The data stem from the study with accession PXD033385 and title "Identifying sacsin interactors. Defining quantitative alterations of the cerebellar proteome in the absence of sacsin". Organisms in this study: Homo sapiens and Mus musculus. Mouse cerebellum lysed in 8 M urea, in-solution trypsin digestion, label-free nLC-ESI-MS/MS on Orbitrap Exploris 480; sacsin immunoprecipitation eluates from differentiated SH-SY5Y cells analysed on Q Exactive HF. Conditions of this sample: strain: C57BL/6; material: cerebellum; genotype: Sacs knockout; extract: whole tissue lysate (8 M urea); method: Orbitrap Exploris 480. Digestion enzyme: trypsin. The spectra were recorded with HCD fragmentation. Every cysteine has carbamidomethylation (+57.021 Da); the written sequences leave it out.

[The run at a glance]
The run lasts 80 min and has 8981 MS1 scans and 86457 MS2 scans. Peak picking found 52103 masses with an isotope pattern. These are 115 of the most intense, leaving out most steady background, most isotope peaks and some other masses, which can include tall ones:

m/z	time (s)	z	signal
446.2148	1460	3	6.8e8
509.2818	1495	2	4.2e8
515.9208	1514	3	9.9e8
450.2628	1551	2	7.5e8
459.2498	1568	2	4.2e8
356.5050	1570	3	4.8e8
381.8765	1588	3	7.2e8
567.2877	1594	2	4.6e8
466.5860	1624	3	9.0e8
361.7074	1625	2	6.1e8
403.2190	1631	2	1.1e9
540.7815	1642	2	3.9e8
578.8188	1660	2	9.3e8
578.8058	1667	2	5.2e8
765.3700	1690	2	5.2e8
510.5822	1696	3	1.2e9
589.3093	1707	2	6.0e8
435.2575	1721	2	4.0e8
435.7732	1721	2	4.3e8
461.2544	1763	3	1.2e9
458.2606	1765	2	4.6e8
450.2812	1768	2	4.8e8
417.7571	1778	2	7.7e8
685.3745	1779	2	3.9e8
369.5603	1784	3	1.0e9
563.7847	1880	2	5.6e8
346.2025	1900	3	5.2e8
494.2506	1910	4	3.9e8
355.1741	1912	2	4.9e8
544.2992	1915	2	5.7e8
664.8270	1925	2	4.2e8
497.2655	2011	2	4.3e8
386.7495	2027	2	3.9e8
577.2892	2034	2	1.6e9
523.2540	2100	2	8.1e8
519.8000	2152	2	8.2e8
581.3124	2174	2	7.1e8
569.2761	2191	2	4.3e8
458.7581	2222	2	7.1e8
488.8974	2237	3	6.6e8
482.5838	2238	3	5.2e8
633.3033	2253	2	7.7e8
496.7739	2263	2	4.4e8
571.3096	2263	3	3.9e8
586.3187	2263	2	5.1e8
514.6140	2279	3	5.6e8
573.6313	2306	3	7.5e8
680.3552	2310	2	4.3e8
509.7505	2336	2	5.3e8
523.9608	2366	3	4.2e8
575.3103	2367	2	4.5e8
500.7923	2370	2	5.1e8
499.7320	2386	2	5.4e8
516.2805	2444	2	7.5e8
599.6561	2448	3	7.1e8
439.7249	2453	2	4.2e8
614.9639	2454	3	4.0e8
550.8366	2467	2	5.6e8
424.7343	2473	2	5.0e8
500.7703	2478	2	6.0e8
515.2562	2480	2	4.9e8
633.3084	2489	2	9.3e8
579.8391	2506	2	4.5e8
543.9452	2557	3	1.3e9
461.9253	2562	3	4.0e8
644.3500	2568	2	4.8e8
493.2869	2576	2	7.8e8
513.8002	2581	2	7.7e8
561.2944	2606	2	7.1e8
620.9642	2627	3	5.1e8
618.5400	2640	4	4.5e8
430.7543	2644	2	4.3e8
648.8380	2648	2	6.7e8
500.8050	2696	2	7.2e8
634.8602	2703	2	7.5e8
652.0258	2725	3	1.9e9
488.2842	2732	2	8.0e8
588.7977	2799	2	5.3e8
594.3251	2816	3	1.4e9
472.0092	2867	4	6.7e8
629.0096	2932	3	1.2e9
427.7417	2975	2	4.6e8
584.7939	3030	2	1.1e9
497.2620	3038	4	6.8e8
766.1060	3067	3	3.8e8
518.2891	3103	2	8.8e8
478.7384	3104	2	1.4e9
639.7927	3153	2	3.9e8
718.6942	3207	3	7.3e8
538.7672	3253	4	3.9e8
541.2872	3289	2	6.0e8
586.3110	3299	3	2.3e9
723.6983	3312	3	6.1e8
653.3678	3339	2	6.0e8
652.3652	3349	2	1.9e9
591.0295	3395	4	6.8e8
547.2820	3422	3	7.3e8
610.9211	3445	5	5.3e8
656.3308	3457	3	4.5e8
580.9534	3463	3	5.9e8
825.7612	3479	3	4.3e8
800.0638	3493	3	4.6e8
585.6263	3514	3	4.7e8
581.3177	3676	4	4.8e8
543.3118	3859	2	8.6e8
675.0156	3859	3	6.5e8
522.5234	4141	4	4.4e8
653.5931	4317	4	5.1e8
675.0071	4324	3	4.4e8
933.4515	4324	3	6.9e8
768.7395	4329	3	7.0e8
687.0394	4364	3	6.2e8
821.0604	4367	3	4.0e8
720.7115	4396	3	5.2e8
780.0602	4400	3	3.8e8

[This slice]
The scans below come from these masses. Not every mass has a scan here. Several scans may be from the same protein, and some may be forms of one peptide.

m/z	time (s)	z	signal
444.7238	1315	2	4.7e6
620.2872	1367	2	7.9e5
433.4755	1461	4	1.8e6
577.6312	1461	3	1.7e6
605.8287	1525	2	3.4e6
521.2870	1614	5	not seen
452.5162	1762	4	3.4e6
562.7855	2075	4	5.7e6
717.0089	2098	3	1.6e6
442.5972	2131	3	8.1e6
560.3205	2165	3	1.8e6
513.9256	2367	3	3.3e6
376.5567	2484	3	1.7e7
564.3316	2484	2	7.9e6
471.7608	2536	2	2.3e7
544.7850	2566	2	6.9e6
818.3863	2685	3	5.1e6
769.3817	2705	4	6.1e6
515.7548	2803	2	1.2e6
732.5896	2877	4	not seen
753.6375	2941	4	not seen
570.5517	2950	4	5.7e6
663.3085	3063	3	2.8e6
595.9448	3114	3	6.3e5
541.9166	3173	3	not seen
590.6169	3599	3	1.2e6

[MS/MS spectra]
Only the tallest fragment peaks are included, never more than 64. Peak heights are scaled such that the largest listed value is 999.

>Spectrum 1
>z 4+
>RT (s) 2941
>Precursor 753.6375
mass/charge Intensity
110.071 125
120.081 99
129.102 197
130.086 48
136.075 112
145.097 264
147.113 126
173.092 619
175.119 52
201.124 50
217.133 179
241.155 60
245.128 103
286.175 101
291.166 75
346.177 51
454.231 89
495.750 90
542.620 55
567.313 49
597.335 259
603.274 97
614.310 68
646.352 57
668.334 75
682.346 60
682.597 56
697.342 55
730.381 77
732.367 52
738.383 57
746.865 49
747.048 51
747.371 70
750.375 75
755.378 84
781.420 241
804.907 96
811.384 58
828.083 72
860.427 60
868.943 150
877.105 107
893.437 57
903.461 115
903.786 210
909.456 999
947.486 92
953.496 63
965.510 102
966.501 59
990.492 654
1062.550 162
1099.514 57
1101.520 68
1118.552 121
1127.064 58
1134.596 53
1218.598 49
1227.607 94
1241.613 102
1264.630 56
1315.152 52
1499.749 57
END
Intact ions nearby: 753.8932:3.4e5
Putative peptide: TAIPFTQEPQRDKPANVQPYYLYGSK - 99%
Protein: Cytoplasmic FMR1-interacting protein 2 (Cyfip2, Q5SQX6)
Fragment matches:
* 120.081 = immonium F
* 129.102 = y1-18
* 130.086 = y1-17
* 136.075 = immonium Y
* 145.097 = a2
* 147.113 = y1
* 173.092 = b2
* 217.133 = int PF-28
* 245.128 = int PF
* 286.175 = b3
* 291.166 = y3
* 346.177 = int PFT
* 454.231 = y4
* 495.750 = y8^2
* 567.313 = y5
* 603.274 = int PFTQE
* 682.346 = y23^4
* 682.597 = y23^4 isotope
* 730.381 = y6
* 750.375 = y13^2
* 828.083 = y21^3
* 877.105 = y22^3
* 893.437 = y7
* 909.456 = y23^3
* 947.486 = b17^2
* 990.492 = y8
* 1062.550 = y18^2
* 1101.520 = y9-17
* 1118.552 = y9
* 1127.064 = y19^2
* 1241.613 = y21^2
* 1315.152 = y22^2
* 1499.749 = y13

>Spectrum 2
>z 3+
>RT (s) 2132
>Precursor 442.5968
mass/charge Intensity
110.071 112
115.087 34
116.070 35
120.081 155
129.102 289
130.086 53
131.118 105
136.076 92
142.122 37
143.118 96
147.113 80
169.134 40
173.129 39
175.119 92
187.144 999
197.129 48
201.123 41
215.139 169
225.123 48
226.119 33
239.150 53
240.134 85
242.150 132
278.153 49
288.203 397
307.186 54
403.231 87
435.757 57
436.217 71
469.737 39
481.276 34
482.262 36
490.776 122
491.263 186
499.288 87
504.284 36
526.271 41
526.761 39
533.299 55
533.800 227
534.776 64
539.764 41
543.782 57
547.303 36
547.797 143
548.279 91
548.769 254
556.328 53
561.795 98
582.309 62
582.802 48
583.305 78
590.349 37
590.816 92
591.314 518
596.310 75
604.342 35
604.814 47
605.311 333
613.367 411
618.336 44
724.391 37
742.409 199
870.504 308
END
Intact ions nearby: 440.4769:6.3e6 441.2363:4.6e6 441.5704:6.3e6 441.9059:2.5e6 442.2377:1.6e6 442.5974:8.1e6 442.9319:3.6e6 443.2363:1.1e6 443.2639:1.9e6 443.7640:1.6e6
Putative peptide: TIIQKEPIDLR - 99%
Protein: Neural cell adhesion molecule L1 (L1cam, P11627)
Fragment matches:
* 175.119 = y1
* 187.144 = a2
* 197.129 = b2-18
* 215.139 = b2
* 242.150 = int IQ
* 288.203 = y2
* 307.186 = y5^2
* 403.231 = y3
* 435.757 = y7^2
* 490.776 = y8-18^2
* 499.288 = y4-17
* 556.328 = y9^2
* 613.367 = y5
* 742.409 = y6
* 870.504 = y7

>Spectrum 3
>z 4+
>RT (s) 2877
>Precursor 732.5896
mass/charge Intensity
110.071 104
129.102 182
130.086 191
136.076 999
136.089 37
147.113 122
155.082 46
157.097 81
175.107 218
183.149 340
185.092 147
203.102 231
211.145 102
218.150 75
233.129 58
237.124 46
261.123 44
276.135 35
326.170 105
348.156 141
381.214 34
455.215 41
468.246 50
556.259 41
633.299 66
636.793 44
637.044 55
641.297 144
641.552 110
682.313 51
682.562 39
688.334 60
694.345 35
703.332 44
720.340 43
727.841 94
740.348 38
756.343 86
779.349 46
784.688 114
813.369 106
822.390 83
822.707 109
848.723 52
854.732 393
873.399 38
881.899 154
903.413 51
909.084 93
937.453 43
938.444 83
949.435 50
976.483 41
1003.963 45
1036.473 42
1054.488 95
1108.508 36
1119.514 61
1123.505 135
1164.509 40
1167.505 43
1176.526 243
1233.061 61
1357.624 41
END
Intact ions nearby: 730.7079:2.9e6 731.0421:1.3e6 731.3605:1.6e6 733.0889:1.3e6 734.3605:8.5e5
Putative peptide: TTYPIDETMIHNGPPHSSNFGYSYAK - 99%
Protein: GDP-L-fucose synthase (Gfus, P23591)
Fragment matches:
* 110.071 = immonium H
* 129.102 = y1-18
* 130.086 = y1-17
* 136.076 = immonium Y
* 147.113 = y1
* 155.082 = int GP
* 175.107 = a2
* 183.149 = int PI-28
* 185.092 = b2-18
* 203.102 = b2
* 211.145 = int PI
* 218.150 = y2
* 233.129 = int YP-28
* 261.123 = int YP
* 326.170 = int PID
* 348.156 = b3-18
* 381.214 = y3
* 455.215 = int PIDE
* 468.246 = y4
* 556.259 = int PIDET
* 641.297 = y23^4
* 641.552 = y23^4 isotope
* 688.334 = y6
* 703.332 = y19^3
* 727.841 = y13^2
* 756.343 = y14^2
* 784.688 = y21^3
* 813.369 = y15^2
* 822.390 = y22^3
* 854.732 = y23^3
* 873.399 = y16-17^2
* 881.899 = y16^2
* 903.413 = b8-18
* 909.084 = y24^3
* 938.444 = y17^2
* 949.435 = y8
* 1003.963 = y18^2
* 1036.473 = y9
* 1054.488 = y19^2
* 1123.505 = y10
* 1167.505 = y21-18^2
* 1176.526 = y21^2
* 1233.061 = y22^2
* 1357.624 = y12

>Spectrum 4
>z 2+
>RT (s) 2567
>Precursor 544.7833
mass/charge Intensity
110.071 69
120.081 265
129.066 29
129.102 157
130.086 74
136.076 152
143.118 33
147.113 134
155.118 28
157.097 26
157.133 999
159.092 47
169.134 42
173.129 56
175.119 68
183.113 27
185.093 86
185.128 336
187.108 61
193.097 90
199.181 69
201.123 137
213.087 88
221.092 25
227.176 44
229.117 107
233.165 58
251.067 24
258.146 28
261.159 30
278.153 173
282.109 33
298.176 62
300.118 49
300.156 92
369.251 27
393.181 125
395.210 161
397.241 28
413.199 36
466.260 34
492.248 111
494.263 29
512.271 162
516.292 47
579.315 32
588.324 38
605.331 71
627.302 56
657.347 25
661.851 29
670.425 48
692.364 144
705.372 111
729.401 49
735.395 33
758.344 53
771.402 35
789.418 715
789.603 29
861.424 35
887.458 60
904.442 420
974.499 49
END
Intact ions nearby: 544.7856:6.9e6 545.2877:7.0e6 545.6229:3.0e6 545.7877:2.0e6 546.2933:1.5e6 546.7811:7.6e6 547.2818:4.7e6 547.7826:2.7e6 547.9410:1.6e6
Putative peptide: AIDPSLVDMK - 99%
Protein: Calmin (Clmn, Q8C5W0)
Fragment matches:
* 129.102 = y1-18
* 130.086 = y1-17
* 147.113 = y1
* 157.097 = int PS-28
* 157.133 = a2
* 173.129 = int SL-28
* 183.113 = int SL-18
* 185.093 = int PS
* 185.128 = b2
* 201.123 = int SL
* 213.087 = int DP
* 229.117 = int ID
* 278.153 = y2
* 282.109 = int DPS-18
* 298.176 = int PSL
* 300.118 = int DPS
* 300.156 = b3
* 393.181 = y3
* 395.210 = y7^2
* 397.241 = int PSLV
* 413.199 = int IDPS
* 492.248 = y4
* 512.271 = int PSLVD
* 579.315 = b6-18
* 605.331 = y5
* 692.364 = y6
* 771.402 = y7-18
* 789.418 = y7
* 904.442 = y8

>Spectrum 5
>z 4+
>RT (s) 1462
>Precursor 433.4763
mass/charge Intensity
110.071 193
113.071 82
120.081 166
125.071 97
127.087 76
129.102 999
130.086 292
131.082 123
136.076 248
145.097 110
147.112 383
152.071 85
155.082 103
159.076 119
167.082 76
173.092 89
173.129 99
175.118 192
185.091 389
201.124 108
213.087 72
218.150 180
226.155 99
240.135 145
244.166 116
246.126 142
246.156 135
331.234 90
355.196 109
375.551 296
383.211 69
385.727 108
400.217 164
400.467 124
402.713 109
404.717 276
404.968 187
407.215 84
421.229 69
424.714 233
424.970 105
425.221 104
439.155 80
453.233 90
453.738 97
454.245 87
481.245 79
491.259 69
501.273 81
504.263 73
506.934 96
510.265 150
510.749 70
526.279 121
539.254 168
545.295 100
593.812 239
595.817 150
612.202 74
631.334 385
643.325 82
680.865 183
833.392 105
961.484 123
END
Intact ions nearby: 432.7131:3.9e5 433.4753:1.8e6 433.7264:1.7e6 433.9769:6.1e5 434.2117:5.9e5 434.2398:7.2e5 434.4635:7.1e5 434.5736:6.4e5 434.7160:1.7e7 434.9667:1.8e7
Putative peptide: DPGTVATKKEEEDLAK - 99%
Protein: Signal transducing adapter molecule 1 (Stam, P70297)
Fragment matches:
* 129.102 = y1-18
* 130.086 = y1-17
* 147.112 = y1
* 185.091 = a2
* 201.124 = y2-17
* 213.087 = b2
* 218.150 = y2
* 331.234 = y3
* 355.196 = int PGTV
* 404.717 = y15^4
* 404.968 = y15^4 isotope
* 421.229 = y11^3
* 454.245 = y12^3
* 481.245 = y8^2
* 506.934 = y14^3
* 545.295 = y9^2
* 595.817 = y10^2
* 631.334 = y11^2
* 643.325 = b12^2
* 680.865 = y12^2
* 833.392 = y7
* 961.484 = y8

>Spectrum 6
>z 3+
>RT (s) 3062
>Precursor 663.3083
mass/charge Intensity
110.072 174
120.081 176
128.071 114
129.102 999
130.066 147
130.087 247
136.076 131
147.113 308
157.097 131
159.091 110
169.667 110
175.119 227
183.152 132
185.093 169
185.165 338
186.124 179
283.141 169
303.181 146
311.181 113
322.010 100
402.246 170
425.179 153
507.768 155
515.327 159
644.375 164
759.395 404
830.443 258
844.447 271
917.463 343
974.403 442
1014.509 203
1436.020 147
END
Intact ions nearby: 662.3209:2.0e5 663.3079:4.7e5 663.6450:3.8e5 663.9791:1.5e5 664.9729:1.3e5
Putative peptide: TADHFWTDPSADELVQR - 99%
Protein: Small G protein signaling modulator 1 (Sgsm1, Q8BPQ7)
Fragment matches:
* 110.072 = immonium H
* 120.081 = immonium F
* 157.097 = int PS-28
* 159.091 = immonium W
* 175.119 = y1
* 185.093 = int PS
* 303.181 = y2
* 402.246 = y3
* 425.179 = b4
* 507.768 = y9^2
* 515.327 = y4
* 644.375 = y5
* 759.395 = y6
* 830.443 = y7
* 917.463 = y8
* 974.403 = b8
* 1014.509 = y9

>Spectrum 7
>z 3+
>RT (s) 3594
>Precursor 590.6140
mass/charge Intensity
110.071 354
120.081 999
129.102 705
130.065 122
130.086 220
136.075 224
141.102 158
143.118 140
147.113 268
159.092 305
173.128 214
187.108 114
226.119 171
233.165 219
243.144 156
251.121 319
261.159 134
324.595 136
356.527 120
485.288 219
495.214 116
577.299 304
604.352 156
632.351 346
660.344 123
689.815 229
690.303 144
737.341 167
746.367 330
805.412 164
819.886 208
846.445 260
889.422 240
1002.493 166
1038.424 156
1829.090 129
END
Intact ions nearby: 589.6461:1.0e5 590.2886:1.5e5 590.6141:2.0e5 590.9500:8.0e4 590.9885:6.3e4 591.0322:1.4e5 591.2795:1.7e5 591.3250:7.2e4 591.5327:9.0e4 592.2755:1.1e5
Putative peptide: MFLNDFLNDQNRDK - 99%
Protein: Hydroxymethylglutaryl-CoA synthase, cytoplasmic (Hmgcs1, Q8JZK9)
Fragment matches:
* 120.081 = immonium F
* 129.102 = y1-18
* 130.086 = y1-17
* 147.113 = y1
* 251.121 = a2
* 660.344 = y5
* 689.815 = y11^2
* 746.367 = y12^2
* 819.886 = y13^2
* 889.422 = y7
* 1002.493 = y8

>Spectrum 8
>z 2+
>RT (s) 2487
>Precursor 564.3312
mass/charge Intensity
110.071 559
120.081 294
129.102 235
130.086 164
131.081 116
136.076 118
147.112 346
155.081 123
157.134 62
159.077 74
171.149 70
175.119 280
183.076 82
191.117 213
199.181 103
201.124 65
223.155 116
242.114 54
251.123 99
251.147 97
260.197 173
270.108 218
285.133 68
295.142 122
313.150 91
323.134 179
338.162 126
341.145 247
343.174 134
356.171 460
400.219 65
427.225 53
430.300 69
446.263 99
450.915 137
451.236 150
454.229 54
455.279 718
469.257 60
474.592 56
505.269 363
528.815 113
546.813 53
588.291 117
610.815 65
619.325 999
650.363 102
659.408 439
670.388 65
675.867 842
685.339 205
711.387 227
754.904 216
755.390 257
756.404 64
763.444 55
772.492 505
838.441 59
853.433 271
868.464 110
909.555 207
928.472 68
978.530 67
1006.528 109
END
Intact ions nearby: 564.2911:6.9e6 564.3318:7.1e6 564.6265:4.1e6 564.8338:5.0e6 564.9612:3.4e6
Putative peptide: AFHITQGLLK - 99%
Protein: Phosphoribosylformylglycinamidine synthase (Pfas, Q5SUR0)
Fragment matches:
* 110.071 = immonium H
* 120.081 = immonium F
* 129.102 = y1-18
* 130.086 = y1-17
* 147.112 = y1
* 191.117 = a2
* 260.197 = y2
* 285.133 = int FH
* 338.162 = b3-18
* 356.171 = b3
* 400.219 = int ITQG
* 430.300 = y4
* 455.279 = y8^2
* 469.257 = b4
* 528.815 = y9^2
* 659.408 = y6
* 755.390 = b7
* 772.492 = y7
* 868.464 = b8
* 909.555 = y8

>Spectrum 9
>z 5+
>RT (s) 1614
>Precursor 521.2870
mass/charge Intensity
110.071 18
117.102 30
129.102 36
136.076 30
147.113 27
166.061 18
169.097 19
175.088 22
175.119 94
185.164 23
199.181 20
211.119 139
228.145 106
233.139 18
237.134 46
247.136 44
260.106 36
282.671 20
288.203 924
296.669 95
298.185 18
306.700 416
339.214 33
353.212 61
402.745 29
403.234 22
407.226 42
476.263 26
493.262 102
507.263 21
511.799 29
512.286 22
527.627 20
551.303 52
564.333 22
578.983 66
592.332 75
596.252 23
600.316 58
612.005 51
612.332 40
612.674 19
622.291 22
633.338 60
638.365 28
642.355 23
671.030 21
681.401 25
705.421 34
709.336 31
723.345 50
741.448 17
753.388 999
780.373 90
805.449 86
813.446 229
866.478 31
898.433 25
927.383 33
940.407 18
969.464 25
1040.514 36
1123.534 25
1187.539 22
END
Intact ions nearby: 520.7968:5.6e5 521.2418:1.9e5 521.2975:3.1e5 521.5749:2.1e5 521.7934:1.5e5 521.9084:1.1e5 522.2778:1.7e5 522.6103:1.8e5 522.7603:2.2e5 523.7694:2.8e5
Putative peptide: QRAHVIVM[+15.9949]AATNRPNSIDPALRR - 90%
Protein: Transitional endoplasmic reticulum ATPase (Vcp, Q01853)
Fragment matches:
* 110.071 = immonium H
* 175.119 = y1
* 247.136 = b4^2
* 296.669 = b5^2
* 298.185 = y5-17^2
* 306.700 = y5^2
* 353.212 = b6^2
* 402.745 = b7^2
* 476.263 = b8^2
* 493.262 = b4
* 512.286 = y9-18^2
* 527.627 = y14^3
* 551.303 = y15^3
* 564.333 = a5
* 592.332 = b5
* 600.316 = y16^3
* 633.338 = y17^3
* 671.030 = y18^3
* 705.421 = b6
Further peaks fit a co-eluting peptide: VCALMSCAK/2 at m/z 520.24, with y1 147.113, b2 260.106, y5 596.252, y6 709.336, y7 780.373, y8 940.407

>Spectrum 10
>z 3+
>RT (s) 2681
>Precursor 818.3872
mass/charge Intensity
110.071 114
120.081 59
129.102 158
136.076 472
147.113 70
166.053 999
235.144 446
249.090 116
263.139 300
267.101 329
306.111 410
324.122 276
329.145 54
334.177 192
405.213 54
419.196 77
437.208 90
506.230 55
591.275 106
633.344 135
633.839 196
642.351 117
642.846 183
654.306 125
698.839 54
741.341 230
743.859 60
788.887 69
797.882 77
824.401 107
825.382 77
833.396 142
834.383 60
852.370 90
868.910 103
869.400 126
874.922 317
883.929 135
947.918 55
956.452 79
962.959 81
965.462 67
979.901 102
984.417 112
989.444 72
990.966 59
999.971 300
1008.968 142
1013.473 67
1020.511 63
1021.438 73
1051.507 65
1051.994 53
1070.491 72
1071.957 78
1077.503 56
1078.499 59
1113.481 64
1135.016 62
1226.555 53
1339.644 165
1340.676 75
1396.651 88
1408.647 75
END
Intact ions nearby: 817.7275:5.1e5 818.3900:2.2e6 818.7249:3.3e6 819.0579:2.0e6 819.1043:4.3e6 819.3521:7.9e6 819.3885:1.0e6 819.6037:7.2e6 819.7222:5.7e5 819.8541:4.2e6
Putative peptide: VYAAADPYHHTIGPTATYSIGTM[+15.9949] - 99%
Protein: RNA binding protein fox-1 homolog 3 (Rbfox3, Q8BIF2)
Fragment matches:
* 110.071 = immonium H
* 136.076 = immonium Y
* 166.053 = y1
* 235.144 = a2
* 249.090 = y2-18
* 263.139 = b2
* 267.101 = y2
* 306.111 = y3-18
* 324.122 = y3
* 329.145 = int AAAD
* 334.177 = b3
* 405.213 = b4
* 419.196 = y4-18
* 437.208 = y4
* 506.230 = y5-18
* 591.275 = b6
* 698.839 = b13^2
* 788.887 = b15-18^2
* 797.882 = b15^2
* 824.401 = b16-18^2
* 833.396 = b16^2
* 874.922 = b17-18^2
* 883.929 = b17^2
* 956.452 = b18-18^2
* 965.462 = b18^2
* 989.444 = y18^2
* 999.971 = b19-18^2
* 1008.968 = b19^2
* 1226.555 = b11
* 1339.644 = b12
* 1396.651 = b13

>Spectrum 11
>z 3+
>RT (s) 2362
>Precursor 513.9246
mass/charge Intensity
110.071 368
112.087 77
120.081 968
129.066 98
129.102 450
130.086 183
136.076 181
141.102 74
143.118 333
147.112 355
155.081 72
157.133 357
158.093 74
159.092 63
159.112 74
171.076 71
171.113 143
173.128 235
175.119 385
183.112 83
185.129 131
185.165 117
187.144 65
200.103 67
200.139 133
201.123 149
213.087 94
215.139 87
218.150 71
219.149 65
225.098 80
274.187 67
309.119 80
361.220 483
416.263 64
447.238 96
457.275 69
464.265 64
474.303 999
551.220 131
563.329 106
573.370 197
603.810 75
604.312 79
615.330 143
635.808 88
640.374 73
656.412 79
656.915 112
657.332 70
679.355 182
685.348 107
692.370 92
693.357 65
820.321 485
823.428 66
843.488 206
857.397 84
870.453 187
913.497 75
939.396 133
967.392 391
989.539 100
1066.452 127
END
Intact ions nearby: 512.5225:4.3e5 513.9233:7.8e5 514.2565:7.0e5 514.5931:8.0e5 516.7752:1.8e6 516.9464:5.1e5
Putative peptide: ES[-18.0106]QSHPGDFVLSVR - 45% / E[-18.0106]SQSHPGDFVLSVR - 35% / ESQS[-18.0106]HPGDFVLSVR - 5%
Protein: Tyrosine-protein phosphatase non-receptor type 11 (Ptpn11, P35235)
Fragment matches (top candidate):
* 110.071 = immonium H
* 112.087 = immonium R-17
* 120.081 = immonium F
* 155.081 = int PG
* 158.093 = y1-17
* 171.076 = a2
* 173.128 = int LS-28
* 175.119 = y1
* 183.112 = int LS-18
* 201.123 = int LS
* 225.098 = int SH
* 274.187 = y2
* 309.119 = b3-18
* 361.220 = y3
* 457.275 = y4-17
* 474.303 = y4
* 551.220 = b5
* 573.370 = y5
* 820.321 = b8
* 939.396 = a9
* 967.392 = b9
* 989.539 = y9
* 1066.452 = b10

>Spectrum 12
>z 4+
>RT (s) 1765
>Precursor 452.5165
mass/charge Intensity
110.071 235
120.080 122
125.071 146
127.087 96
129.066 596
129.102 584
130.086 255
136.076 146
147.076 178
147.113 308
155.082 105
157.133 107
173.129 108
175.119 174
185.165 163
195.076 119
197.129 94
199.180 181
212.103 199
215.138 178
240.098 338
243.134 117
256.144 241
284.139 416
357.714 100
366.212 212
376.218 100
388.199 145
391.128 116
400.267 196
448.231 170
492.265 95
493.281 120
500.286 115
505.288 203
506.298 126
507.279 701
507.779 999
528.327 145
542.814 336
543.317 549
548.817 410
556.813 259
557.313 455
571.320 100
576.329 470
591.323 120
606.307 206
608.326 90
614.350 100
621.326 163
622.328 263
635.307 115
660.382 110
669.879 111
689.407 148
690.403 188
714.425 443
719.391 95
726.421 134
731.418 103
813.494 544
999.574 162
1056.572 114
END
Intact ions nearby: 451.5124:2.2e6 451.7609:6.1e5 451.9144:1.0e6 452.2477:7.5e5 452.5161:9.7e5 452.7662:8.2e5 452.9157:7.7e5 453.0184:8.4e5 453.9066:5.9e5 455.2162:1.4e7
Putative peptide: LLELGPKPEVAQQTRK - 90%
Protein: Coatomer subunit alpha (Copa, Q8CIE6)
Fragment matches:
* 129.102 = y1-18
* 130.086 = y1-17
* 147.113 = y1
* 199.180 = a2
* 366.212 = y6^2
* 660.382 = y5
* 669.879 = y12^2
* 726.421 = y13^2
* 731.418 = y6
* 1056.572 = y9
Further peaks fit a co-eluting peptide: EQPWVSVQPRK/3 at m/z 451.91, with y3 400.267, y4 528.327, y6 714.425, y7 813.494, y8 999.574

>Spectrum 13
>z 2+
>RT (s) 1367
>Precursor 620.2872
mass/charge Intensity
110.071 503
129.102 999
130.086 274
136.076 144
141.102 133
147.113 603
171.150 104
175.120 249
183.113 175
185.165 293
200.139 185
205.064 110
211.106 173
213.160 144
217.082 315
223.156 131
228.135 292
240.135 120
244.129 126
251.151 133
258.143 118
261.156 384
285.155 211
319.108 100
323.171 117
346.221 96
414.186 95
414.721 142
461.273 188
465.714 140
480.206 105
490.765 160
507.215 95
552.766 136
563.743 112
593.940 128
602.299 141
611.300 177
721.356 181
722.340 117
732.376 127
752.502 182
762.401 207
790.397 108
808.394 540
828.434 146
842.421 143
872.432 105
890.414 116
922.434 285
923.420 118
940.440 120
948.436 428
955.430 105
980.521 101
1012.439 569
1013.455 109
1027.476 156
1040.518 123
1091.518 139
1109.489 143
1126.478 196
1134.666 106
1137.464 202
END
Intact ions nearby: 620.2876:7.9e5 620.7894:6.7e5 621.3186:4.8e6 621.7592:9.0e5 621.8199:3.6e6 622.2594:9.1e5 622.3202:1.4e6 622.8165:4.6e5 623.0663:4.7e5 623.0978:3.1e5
Putative peptide: INGM[+15.9949]SMETVNK - 99%
Protein: Neural cell adhesion molecule L1 (L1cam, P11627)
Fragment matches:
* 129.102 = y1-18
* 130.086 = y1-17
* 147.113 = y1
* 200.139 = a2
* 211.106 = b2-17
* 228.135 = b2
* 244.129 = y2-17
* 261.156 = y2
* 285.155 = b3
* 319.108 = int NGM[+15.9949]
* 414.186 = b4-18
* 461.273 = y4
* 563.743 = y10^2
* 721.356 = y6
* 808.394 = y7
* 955.430 = y8
* 1012.439 = y9
* 1126.478 = y10

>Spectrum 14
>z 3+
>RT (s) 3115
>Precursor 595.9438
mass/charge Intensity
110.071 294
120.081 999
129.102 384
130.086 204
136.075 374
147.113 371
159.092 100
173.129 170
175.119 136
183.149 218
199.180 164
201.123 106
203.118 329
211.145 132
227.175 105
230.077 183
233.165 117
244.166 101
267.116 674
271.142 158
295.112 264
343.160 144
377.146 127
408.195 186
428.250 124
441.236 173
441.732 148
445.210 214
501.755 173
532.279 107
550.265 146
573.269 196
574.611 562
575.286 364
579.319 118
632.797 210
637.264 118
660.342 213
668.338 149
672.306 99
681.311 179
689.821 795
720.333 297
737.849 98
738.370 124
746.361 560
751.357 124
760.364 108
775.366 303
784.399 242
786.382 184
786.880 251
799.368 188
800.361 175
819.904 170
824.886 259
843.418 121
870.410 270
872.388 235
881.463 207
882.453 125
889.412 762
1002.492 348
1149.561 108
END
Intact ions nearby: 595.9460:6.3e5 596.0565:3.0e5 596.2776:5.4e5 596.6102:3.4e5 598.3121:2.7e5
Against scan 7, the neutral mass is about 15.99 Da heavier. Recurring here: scan 7's y1, y5, y7, y8, y11^2, y12^2 and y13^2.
Putative peptide: M[+15.9949]FLNDFLNDQNRDK - 99%
Protein: Hydroxymethylglutaryl-CoA synthase, cytoplasmic (Hmgcs1, Q8JZK9)
Fragment matches:
* 120.081 = immonium F
* 129.102 = y1-18
* 130.086 = y1-17
* 147.113 = y1
* 230.077 = int ND
* 267.116 = a2
* 295.112 = b2
* 343.160 = int LND
* 377.146 = int NDF
* 408.195 = b3
* 445.210 = y7^2
* 501.755 = y8^2
* 532.279 = y4
* 573.269 = b5-64
* 574.611 = precursor-64^3
* 575.286 = y9^2
* 632.797 = y10^2
* 637.264 = b5
* 660.342 = y5
* 681.311 = y11-17^2
* 689.821 = y11^2
* 720.333 = b6-64
* 737.849 = y12-17^2
* 746.361 = y12^2
* 775.366 = y6
* 819.904 = y13^2
* 872.388 = y7-17
* 889.412 = y7
* 1002.492 = y8
* 1149.561 = y9

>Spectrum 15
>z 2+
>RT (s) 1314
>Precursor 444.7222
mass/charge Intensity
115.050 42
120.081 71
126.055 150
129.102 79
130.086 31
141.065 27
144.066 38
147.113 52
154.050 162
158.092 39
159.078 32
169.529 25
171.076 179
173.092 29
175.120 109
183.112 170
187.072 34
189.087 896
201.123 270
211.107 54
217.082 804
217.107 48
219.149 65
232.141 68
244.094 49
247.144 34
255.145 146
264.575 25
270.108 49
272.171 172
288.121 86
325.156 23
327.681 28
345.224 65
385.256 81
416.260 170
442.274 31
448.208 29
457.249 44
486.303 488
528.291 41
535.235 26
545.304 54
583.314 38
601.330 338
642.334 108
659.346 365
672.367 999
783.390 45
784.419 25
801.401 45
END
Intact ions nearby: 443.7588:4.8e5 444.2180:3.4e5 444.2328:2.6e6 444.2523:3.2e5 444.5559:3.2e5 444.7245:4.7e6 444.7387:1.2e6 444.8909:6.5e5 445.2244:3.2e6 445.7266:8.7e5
Putative peptide: SEADTLPR - 99%
Protein: Hepatic and glial cell adhesion molecule (Hepacam, Q640R3)
Fragment matches:
* 158.092 = y1-17
* 159.078 = int AD-28
* 175.120 = y1
* 187.072 = int AD
* 189.087 = a2
* 217.082 = b2
* 255.145 = y2-17
* 270.108 = b3-18
* 272.171 = y2
* 288.121 = b3
* 327.681 = y6-18^2
* 385.256 = y3
* 486.303 = y4
* 583.314 = y5-18
* 601.330 = y5
* 672.367 = y6
* 801.401 = y7

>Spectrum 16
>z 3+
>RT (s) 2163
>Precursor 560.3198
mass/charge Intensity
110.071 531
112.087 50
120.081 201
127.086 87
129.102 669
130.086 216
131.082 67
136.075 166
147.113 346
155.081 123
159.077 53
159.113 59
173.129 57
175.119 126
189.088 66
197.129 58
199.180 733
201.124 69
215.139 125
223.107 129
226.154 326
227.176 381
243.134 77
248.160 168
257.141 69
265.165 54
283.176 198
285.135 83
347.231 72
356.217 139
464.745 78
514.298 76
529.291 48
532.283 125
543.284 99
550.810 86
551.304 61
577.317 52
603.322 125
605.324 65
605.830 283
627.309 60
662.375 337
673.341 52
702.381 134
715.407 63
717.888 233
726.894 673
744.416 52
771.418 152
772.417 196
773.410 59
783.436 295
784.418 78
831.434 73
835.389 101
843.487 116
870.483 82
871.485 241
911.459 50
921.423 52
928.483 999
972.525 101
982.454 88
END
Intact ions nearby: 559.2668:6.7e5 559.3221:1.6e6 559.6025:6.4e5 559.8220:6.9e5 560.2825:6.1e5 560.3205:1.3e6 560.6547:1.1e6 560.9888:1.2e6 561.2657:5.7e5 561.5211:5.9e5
Relative to scan 12, this peptide measures about 128.10 Da lighter. Shifted by that mass, divided by the ion's charge: that scan's y5 to 532.283 (y4 here), y6 to 603.322 (y5 here), y9 to 928.483 (y8 here), y12^2 to 605.830 (y11^2 here), y13^2 to 662.375 (y12^2 here).
Putative peptide: LLELGPKPEVAQQTR - 99%
Protein: Coatomer subunit alpha (Copa, Q8CIE6)
Fragment matches:
* 112.087 = immonium R-17
* 127.086 = int GP-28
* 155.081 = int GP
* 175.119 = y1
* 199.180 = a2
* 215.139 = int LE-28
* 226.154 = int PK
* 227.176 = b2
* 243.134 = int LE
* 283.176 = int GPK
* 356.217 = b3
* 464.745 = y8^2
* 532.283 = y4
* 577.317 = y10^2
* 603.322 = y5
* 605.830 = y11^2
* 662.375 = y12^2
* 702.381 = y6
* 717.888 = y13-18^2
* 726.894 = y13^2
* 744.416 = b14-17^2
* 783.436 = y14^2
* 831.434 = y7
* 911.459 = y8-17
* 928.483 = y8

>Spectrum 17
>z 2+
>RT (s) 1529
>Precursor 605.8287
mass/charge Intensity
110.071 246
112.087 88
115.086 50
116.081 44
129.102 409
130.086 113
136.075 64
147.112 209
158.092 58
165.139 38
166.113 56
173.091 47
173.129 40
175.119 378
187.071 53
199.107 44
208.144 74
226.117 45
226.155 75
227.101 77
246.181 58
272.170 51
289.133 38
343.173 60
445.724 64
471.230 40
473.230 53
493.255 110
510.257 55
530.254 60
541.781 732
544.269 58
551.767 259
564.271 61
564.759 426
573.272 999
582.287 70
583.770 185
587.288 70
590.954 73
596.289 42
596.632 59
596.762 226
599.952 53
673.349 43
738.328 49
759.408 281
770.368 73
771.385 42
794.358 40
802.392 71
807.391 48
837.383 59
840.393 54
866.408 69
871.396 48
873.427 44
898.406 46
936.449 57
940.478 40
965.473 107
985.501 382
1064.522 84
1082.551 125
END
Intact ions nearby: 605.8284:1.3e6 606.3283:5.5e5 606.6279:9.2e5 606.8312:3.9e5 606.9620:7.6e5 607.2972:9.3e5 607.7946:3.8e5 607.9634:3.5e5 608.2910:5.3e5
Putative peptide: KPPEPGMEVVK - 99%
Protein: Phosphoribosylformylglycinamidine synthase (Pfas, Q5SUR0)
Fragment matches:
* 129.102 = y1-18
* 130.086 = y1-17
* 147.112 = y1
* 208.144 = b2-18
* 226.155 = b2
* 246.181 = y2
* 493.255 = y9^2
* 541.781 = y10^2
* 759.408 = y7
* 866.408 = b8
* 965.473 = b9
* 985.501 = y9
* 1082.551 = y10

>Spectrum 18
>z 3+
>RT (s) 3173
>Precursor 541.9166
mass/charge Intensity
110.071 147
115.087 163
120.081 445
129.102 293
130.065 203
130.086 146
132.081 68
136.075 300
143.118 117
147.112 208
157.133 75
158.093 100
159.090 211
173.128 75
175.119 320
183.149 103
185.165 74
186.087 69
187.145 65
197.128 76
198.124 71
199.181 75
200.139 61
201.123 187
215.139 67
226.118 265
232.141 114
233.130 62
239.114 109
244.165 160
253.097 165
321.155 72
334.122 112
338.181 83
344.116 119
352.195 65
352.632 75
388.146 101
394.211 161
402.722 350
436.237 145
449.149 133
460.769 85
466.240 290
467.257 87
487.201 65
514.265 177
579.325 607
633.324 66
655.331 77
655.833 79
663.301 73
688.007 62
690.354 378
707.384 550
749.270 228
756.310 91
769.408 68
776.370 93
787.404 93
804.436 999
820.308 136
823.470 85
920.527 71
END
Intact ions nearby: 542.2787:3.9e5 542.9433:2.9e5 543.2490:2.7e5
Putative peptide: WM[+15.9949]DWNAPQIQYR - 99%
Protein: Neural cell adhesion molecule L1 (L1cam, P11627)
Fragment matches:
* 136.075 = immonium Y
* 158.093 = y1-17
* 159.090 = immonium W
* 175.119 = y1
* 186.087 = int NA
* 198.124 = int PQ-28
* 226.118 = int PQ
* 321.155 = y2-17
* 334.122 = b2
* 338.181 = y2
* 394.211 = y6-17^2
* 402.722 = y6^2
* 449.149 = b3
* 466.240 = y3
* 579.325 = y4
* 690.354 = y5-17
* 707.384 = y5
* 749.270 = b5
* 756.310 = b6-64
* 787.404 = y6-17
* 804.436 = y6
* 820.308 = b6

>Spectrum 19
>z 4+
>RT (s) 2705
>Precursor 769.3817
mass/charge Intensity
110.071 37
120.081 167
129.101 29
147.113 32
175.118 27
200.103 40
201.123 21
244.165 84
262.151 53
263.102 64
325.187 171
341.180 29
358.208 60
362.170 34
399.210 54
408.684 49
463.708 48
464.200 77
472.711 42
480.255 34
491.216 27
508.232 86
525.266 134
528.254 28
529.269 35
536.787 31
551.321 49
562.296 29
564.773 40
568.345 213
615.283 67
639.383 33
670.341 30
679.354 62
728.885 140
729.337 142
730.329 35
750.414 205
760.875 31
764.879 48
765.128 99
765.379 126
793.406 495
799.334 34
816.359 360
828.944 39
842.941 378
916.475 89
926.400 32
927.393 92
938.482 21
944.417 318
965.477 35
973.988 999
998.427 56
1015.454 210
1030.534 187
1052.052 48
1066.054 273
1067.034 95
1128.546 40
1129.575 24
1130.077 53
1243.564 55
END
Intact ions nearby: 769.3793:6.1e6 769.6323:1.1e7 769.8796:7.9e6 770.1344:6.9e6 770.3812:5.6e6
Putative peptide: RFQELQRNPSTVEVFDLAQSNSEHSR - 99%
Protein: Phosphoribosylformylglycinamidine synthase (Pfas, Q5SUR0)
Fragment matches:
* 110.071 = immonium H
* 120.081 = immonium F
* 175.118 = y1
* 200.103 = int AQ
* 201.123 = int TV
* 262.151 = y2
* 263.102 = int FD
* 362.170 = int VFD
* 399.210 = y3
* 408.684 = y7^2
* 463.708 = y8-18^2
* 464.200 = y8-17^2
* 472.711 = y8^2
* 491.216 = int EVFD
* 508.232 = y9^2
* 528.254 = y4
* 529.269 = b13^3
* 536.787 = b8^2
* 562.296 = b14^3
* 564.773 = y10^2
* 615.283 = y5
* 670.341 = b11-18^2
* 679.354 = b11^2
* 728.885 = b12^2
* 764.879 = precursor-18^4
* 765.128 = precursor-17^4
* 765.379 = precursor-17^4 isotope
* 793.406 = b13^2
* 799.334 = y7-17
* 816.359 = y7
* 842.941 = b14^2
* 916.475 = b15^2
* 926.400 = y8-18
* 927.393 = y8-17
* 944.417 = y8
* 965.477 = b16-17^2
* 973.988 = b16^2
* 998.427 = y9-17
* 1015.454 = y9
* 1030.534 = b17^2
* 1066.054 = b18^2
* 1128.546 = y10
* 1130.077 = b19^2
* 1243.564 = y11

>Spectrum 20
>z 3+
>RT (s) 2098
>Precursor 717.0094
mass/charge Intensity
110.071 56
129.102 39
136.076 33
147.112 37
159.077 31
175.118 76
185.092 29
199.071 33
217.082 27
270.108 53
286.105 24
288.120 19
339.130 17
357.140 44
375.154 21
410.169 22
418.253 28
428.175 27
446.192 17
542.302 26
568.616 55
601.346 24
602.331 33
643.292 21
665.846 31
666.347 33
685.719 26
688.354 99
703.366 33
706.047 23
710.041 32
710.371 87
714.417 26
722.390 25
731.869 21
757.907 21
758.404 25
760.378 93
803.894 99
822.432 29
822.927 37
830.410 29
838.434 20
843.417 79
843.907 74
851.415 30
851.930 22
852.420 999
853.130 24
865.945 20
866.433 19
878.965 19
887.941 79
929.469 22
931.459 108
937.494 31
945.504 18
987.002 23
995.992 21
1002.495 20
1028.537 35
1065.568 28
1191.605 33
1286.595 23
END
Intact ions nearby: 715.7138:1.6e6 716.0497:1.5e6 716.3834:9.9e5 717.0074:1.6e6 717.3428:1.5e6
Putative peptide: ASESAPSGSPSATPLEFDSRR - 99%
Protein: a variant or close relative of Eukaryotic translation initiation factor 4 gamma 3 (Eif4g3, Q80XI3)
Fragment matches:
* 159.077 = b2
* 175.118 = y1
* 185.092 = int PS
* 199.071 = int SE-18
* 217.082 = int SE
* 270.108 = b3-18
* 288.120 = b3
* 357.140 = b4-18
* 375.154 = b4
* 418.253 = y3
* 428.175 = b5-18
* 446.192 = b5
* 688.354 = y12^2
* 731.869 = y13^2
* 760.378 = y14^2
* 803.894 = y15^2
* 843.417 = y16-18^2
* 843.907 = y16-17^2
* 852.420 = y16^2
* 887.941 = y17^2
* 931.459 = y18^2
* 995.992 = y19^2
* 1002.495 = y8-17
* 1191.605 = y10

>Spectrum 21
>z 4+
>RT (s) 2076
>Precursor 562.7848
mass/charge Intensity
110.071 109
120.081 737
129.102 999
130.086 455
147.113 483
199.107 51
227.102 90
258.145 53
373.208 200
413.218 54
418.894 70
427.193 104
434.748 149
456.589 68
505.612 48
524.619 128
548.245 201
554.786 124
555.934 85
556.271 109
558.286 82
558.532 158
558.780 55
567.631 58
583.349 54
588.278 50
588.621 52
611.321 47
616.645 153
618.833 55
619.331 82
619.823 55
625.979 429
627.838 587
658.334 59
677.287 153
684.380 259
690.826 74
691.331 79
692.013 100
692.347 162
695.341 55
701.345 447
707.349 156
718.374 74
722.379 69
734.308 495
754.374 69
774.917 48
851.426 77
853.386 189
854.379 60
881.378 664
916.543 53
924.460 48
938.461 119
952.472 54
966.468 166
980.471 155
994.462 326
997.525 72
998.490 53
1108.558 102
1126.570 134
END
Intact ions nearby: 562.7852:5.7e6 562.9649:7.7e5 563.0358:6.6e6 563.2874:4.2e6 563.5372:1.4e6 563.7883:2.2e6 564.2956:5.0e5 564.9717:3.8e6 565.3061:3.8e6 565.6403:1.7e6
Putative peptide: FREDEGFIKEEERPLPEK - 99%
Protein: Potassium voltage-gated channel subfamily A member 1 (Kcna1, P16388)
Fragment matches:
* 120.081 = immonium F
* 129.102 = y1-18
* 130.086 = y1-17
* 147.113 = y1
* 199.107 = int PE-28
* 227.102 = int PE
* 258.145 = y2-18
* 373.208 = y3
* 418.894 = y10^3
* 434.748 = y7^2
* 456.589 = y11^3
* 505.612 = y12^3
* 524.619 = y13^3
* 548.245 = b4
* 554.786 = y9-18^2
* 555.934 = b13^3
* 556.271 = b13^3 isotope
* 558.286 = precursor-18^4
* 558.532 = precursor-17^4
* 558.780 = precursor-17^4 isotope
* 567.631 = y14^3
* 583.349 = y5
* 588.278 = b14^3
* 618.833 = y10-18^2
* 619.331 = y10-17^2
* 625.979 = b15^3
* 627.838 = y10^2
* 658.334 = b16^3
* 677.287 = b5
* 684.380 = y11^2
* 690.826 = b11^2
* 691.331 = b11^2 isotope
* 701.345 = b17^3
* 734.308 = b6
* 853.386 = a7
* 881.378 = b7
* 938.461 = b15^2
* 966.468 = a8
* 994.462 = b8
* 997.525 = y8
* 1108.558 = y9-18
* 1126.570 = y9

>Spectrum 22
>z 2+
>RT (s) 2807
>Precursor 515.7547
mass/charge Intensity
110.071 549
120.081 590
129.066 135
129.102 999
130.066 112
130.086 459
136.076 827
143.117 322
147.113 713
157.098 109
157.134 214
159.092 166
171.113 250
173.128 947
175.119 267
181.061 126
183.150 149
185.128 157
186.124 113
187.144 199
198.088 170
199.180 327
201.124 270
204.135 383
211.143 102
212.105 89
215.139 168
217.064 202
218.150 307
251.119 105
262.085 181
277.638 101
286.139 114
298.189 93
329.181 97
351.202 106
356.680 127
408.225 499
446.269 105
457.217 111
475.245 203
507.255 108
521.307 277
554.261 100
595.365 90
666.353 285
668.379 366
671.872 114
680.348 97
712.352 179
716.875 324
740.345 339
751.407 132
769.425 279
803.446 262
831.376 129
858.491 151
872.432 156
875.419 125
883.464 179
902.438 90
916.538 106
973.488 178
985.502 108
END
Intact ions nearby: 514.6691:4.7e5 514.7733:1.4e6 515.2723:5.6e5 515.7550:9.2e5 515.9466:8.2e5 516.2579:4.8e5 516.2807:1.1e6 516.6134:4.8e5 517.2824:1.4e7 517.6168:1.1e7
Putative peptide: M[+15.9949]NTFLGFGK - 99%
Protein: Ubiquitin carboxyl-terminal hydrolase 5 (Usp5, P56399)
Fragment matches:
* 120.081 = immonium F
* 129.102 = y1-18
* 130.086 = y1-17
* 147.113 = y1
* 186.124 = y2-18
* 198.088 = b2-64
* 204.135 = y2
* 262.085 = b2
* 351.202 = y3
* 408.225 = y4
* 521.307 = y5
* 668.379 = y6
* 751.407 = y7-18
* 769.425 = y7
* 883.464 = y8

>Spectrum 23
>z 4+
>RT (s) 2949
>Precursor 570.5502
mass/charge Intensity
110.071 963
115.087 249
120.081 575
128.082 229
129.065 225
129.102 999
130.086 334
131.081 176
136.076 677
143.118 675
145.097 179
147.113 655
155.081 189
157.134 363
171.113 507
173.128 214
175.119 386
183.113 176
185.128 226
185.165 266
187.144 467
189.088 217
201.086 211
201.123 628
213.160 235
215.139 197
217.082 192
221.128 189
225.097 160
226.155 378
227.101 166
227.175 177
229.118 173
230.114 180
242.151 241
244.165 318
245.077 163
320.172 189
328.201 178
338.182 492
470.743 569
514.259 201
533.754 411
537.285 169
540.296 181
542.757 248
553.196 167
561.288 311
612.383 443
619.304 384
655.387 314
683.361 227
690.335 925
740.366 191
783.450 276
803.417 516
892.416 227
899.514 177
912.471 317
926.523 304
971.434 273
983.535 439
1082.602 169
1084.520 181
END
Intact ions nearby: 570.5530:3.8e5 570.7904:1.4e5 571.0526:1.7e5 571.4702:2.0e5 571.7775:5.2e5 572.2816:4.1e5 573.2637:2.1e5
Putative peptide: LGTAM[+15.9949]SHEIQLVAEGAPKWPK - 90%
Protein: Neural cell adhesion molecule L1 (L1cam, P11627)
Fragment matches:
* 110.071 = immonium H
* 129.102 = y1-18
* 130.086 = y1-17
* 143.118 = a2
* 147.113 = y1
* 171.113 = b2
* 226.155 = y2-18
* 230.114 = int GTA
* 244.165 = y2
* 328.201 = y5^2
* 533.754 = b10-18^2
* 542.757 = b10^2
* 655.387 = y5
* 740.366 = b14-17^2
* 783.450 = y7
* 983.535 = y9
* 1082.602 = y10
* 1084.520 = b10

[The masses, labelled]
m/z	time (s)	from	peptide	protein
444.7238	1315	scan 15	SEADTLPR	Hepacam
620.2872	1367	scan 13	INGM[+15.9949]SMETVNK	L1cam
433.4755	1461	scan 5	DPGTVATKKEEEDLAK	Stam
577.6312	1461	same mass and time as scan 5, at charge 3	DPGTVATKKEEEDLAK	Stam
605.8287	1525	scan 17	KPPEPGMEVVK	Pfas
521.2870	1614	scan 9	QRAHVIVM[+15.9949]AATNRPNSIDPALRR	Vcp
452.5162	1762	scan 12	LLELGPKPEVAQQTRK	Copa
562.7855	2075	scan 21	FREDEGFIKEEERPLPEK	Kcna1
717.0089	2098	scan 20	ASESAPSGSPSATPLEFDSRR	a variant or close relative of Eif4g3
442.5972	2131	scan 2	TIIQKEPIDLR	L1cam
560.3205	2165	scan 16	LLELGPKPEVAQQTR	Copa
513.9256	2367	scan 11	ES[-18.0106]QSHPGDFVLSVR (site uncertain)	Ptpn11
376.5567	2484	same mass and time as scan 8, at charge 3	AFHITQGLLK	Pfas
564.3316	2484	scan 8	AFHITQGLLK	Pfas
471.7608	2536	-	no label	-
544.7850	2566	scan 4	AIDPSLVDMK	Clmn
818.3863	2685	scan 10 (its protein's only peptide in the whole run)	VYAAADPYHHTIGPTATYSIGTM[+15.9949]	Rbfox3 (rests on one peptide)
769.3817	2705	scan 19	RFQELQRNPSTVEVFDLAQSNSEHSR	Pfas
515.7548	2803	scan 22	M[+15.9949]NTFLGFGK	Usp5
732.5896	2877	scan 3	TTYPIDETMIHNGPPHSSNFGYSYAK	Gfus
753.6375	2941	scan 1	TAIPFTQEPQRDKPANVQPYYLYGSK	Cyfip2
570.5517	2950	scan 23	LGTAM[+15.9949]SHEIQLVAEGAPKWPK	L1cam
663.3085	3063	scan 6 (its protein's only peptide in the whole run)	TADHFWTDPSADELVQR	Sgsm1 (rests on one peptide)
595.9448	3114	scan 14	M[+15.9949]FLNDFLNDQNRDK	Hmgcs1
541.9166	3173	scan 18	WM[+15.9949]DWNAPQIQYR	L1cam
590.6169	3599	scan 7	MFLNDFLNDQNRDK	Hmgcs1

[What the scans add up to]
- Scans 2, 13, 18 and 23: 4 peptides of Neural cell adhesion molecule L1 (L1cam, P11627). These scans cover residues 119-139, 217-227, 367-377 and 739-750 of its 1260 residues.
- Scans 8, 17 and 19: 3 peptides of Phosphoribosylformylglycinamidine synthase (Pfas, Q5SUR0). These scans cover residues 206-231, 441-451 and 890-899 of its 1337 residues.
- Scans 12 and 16: 2 peptides of Coatomer subunit alpha (Copa, Q8CIE6). These scans cover residues 1128-1143 of its 1224 residues.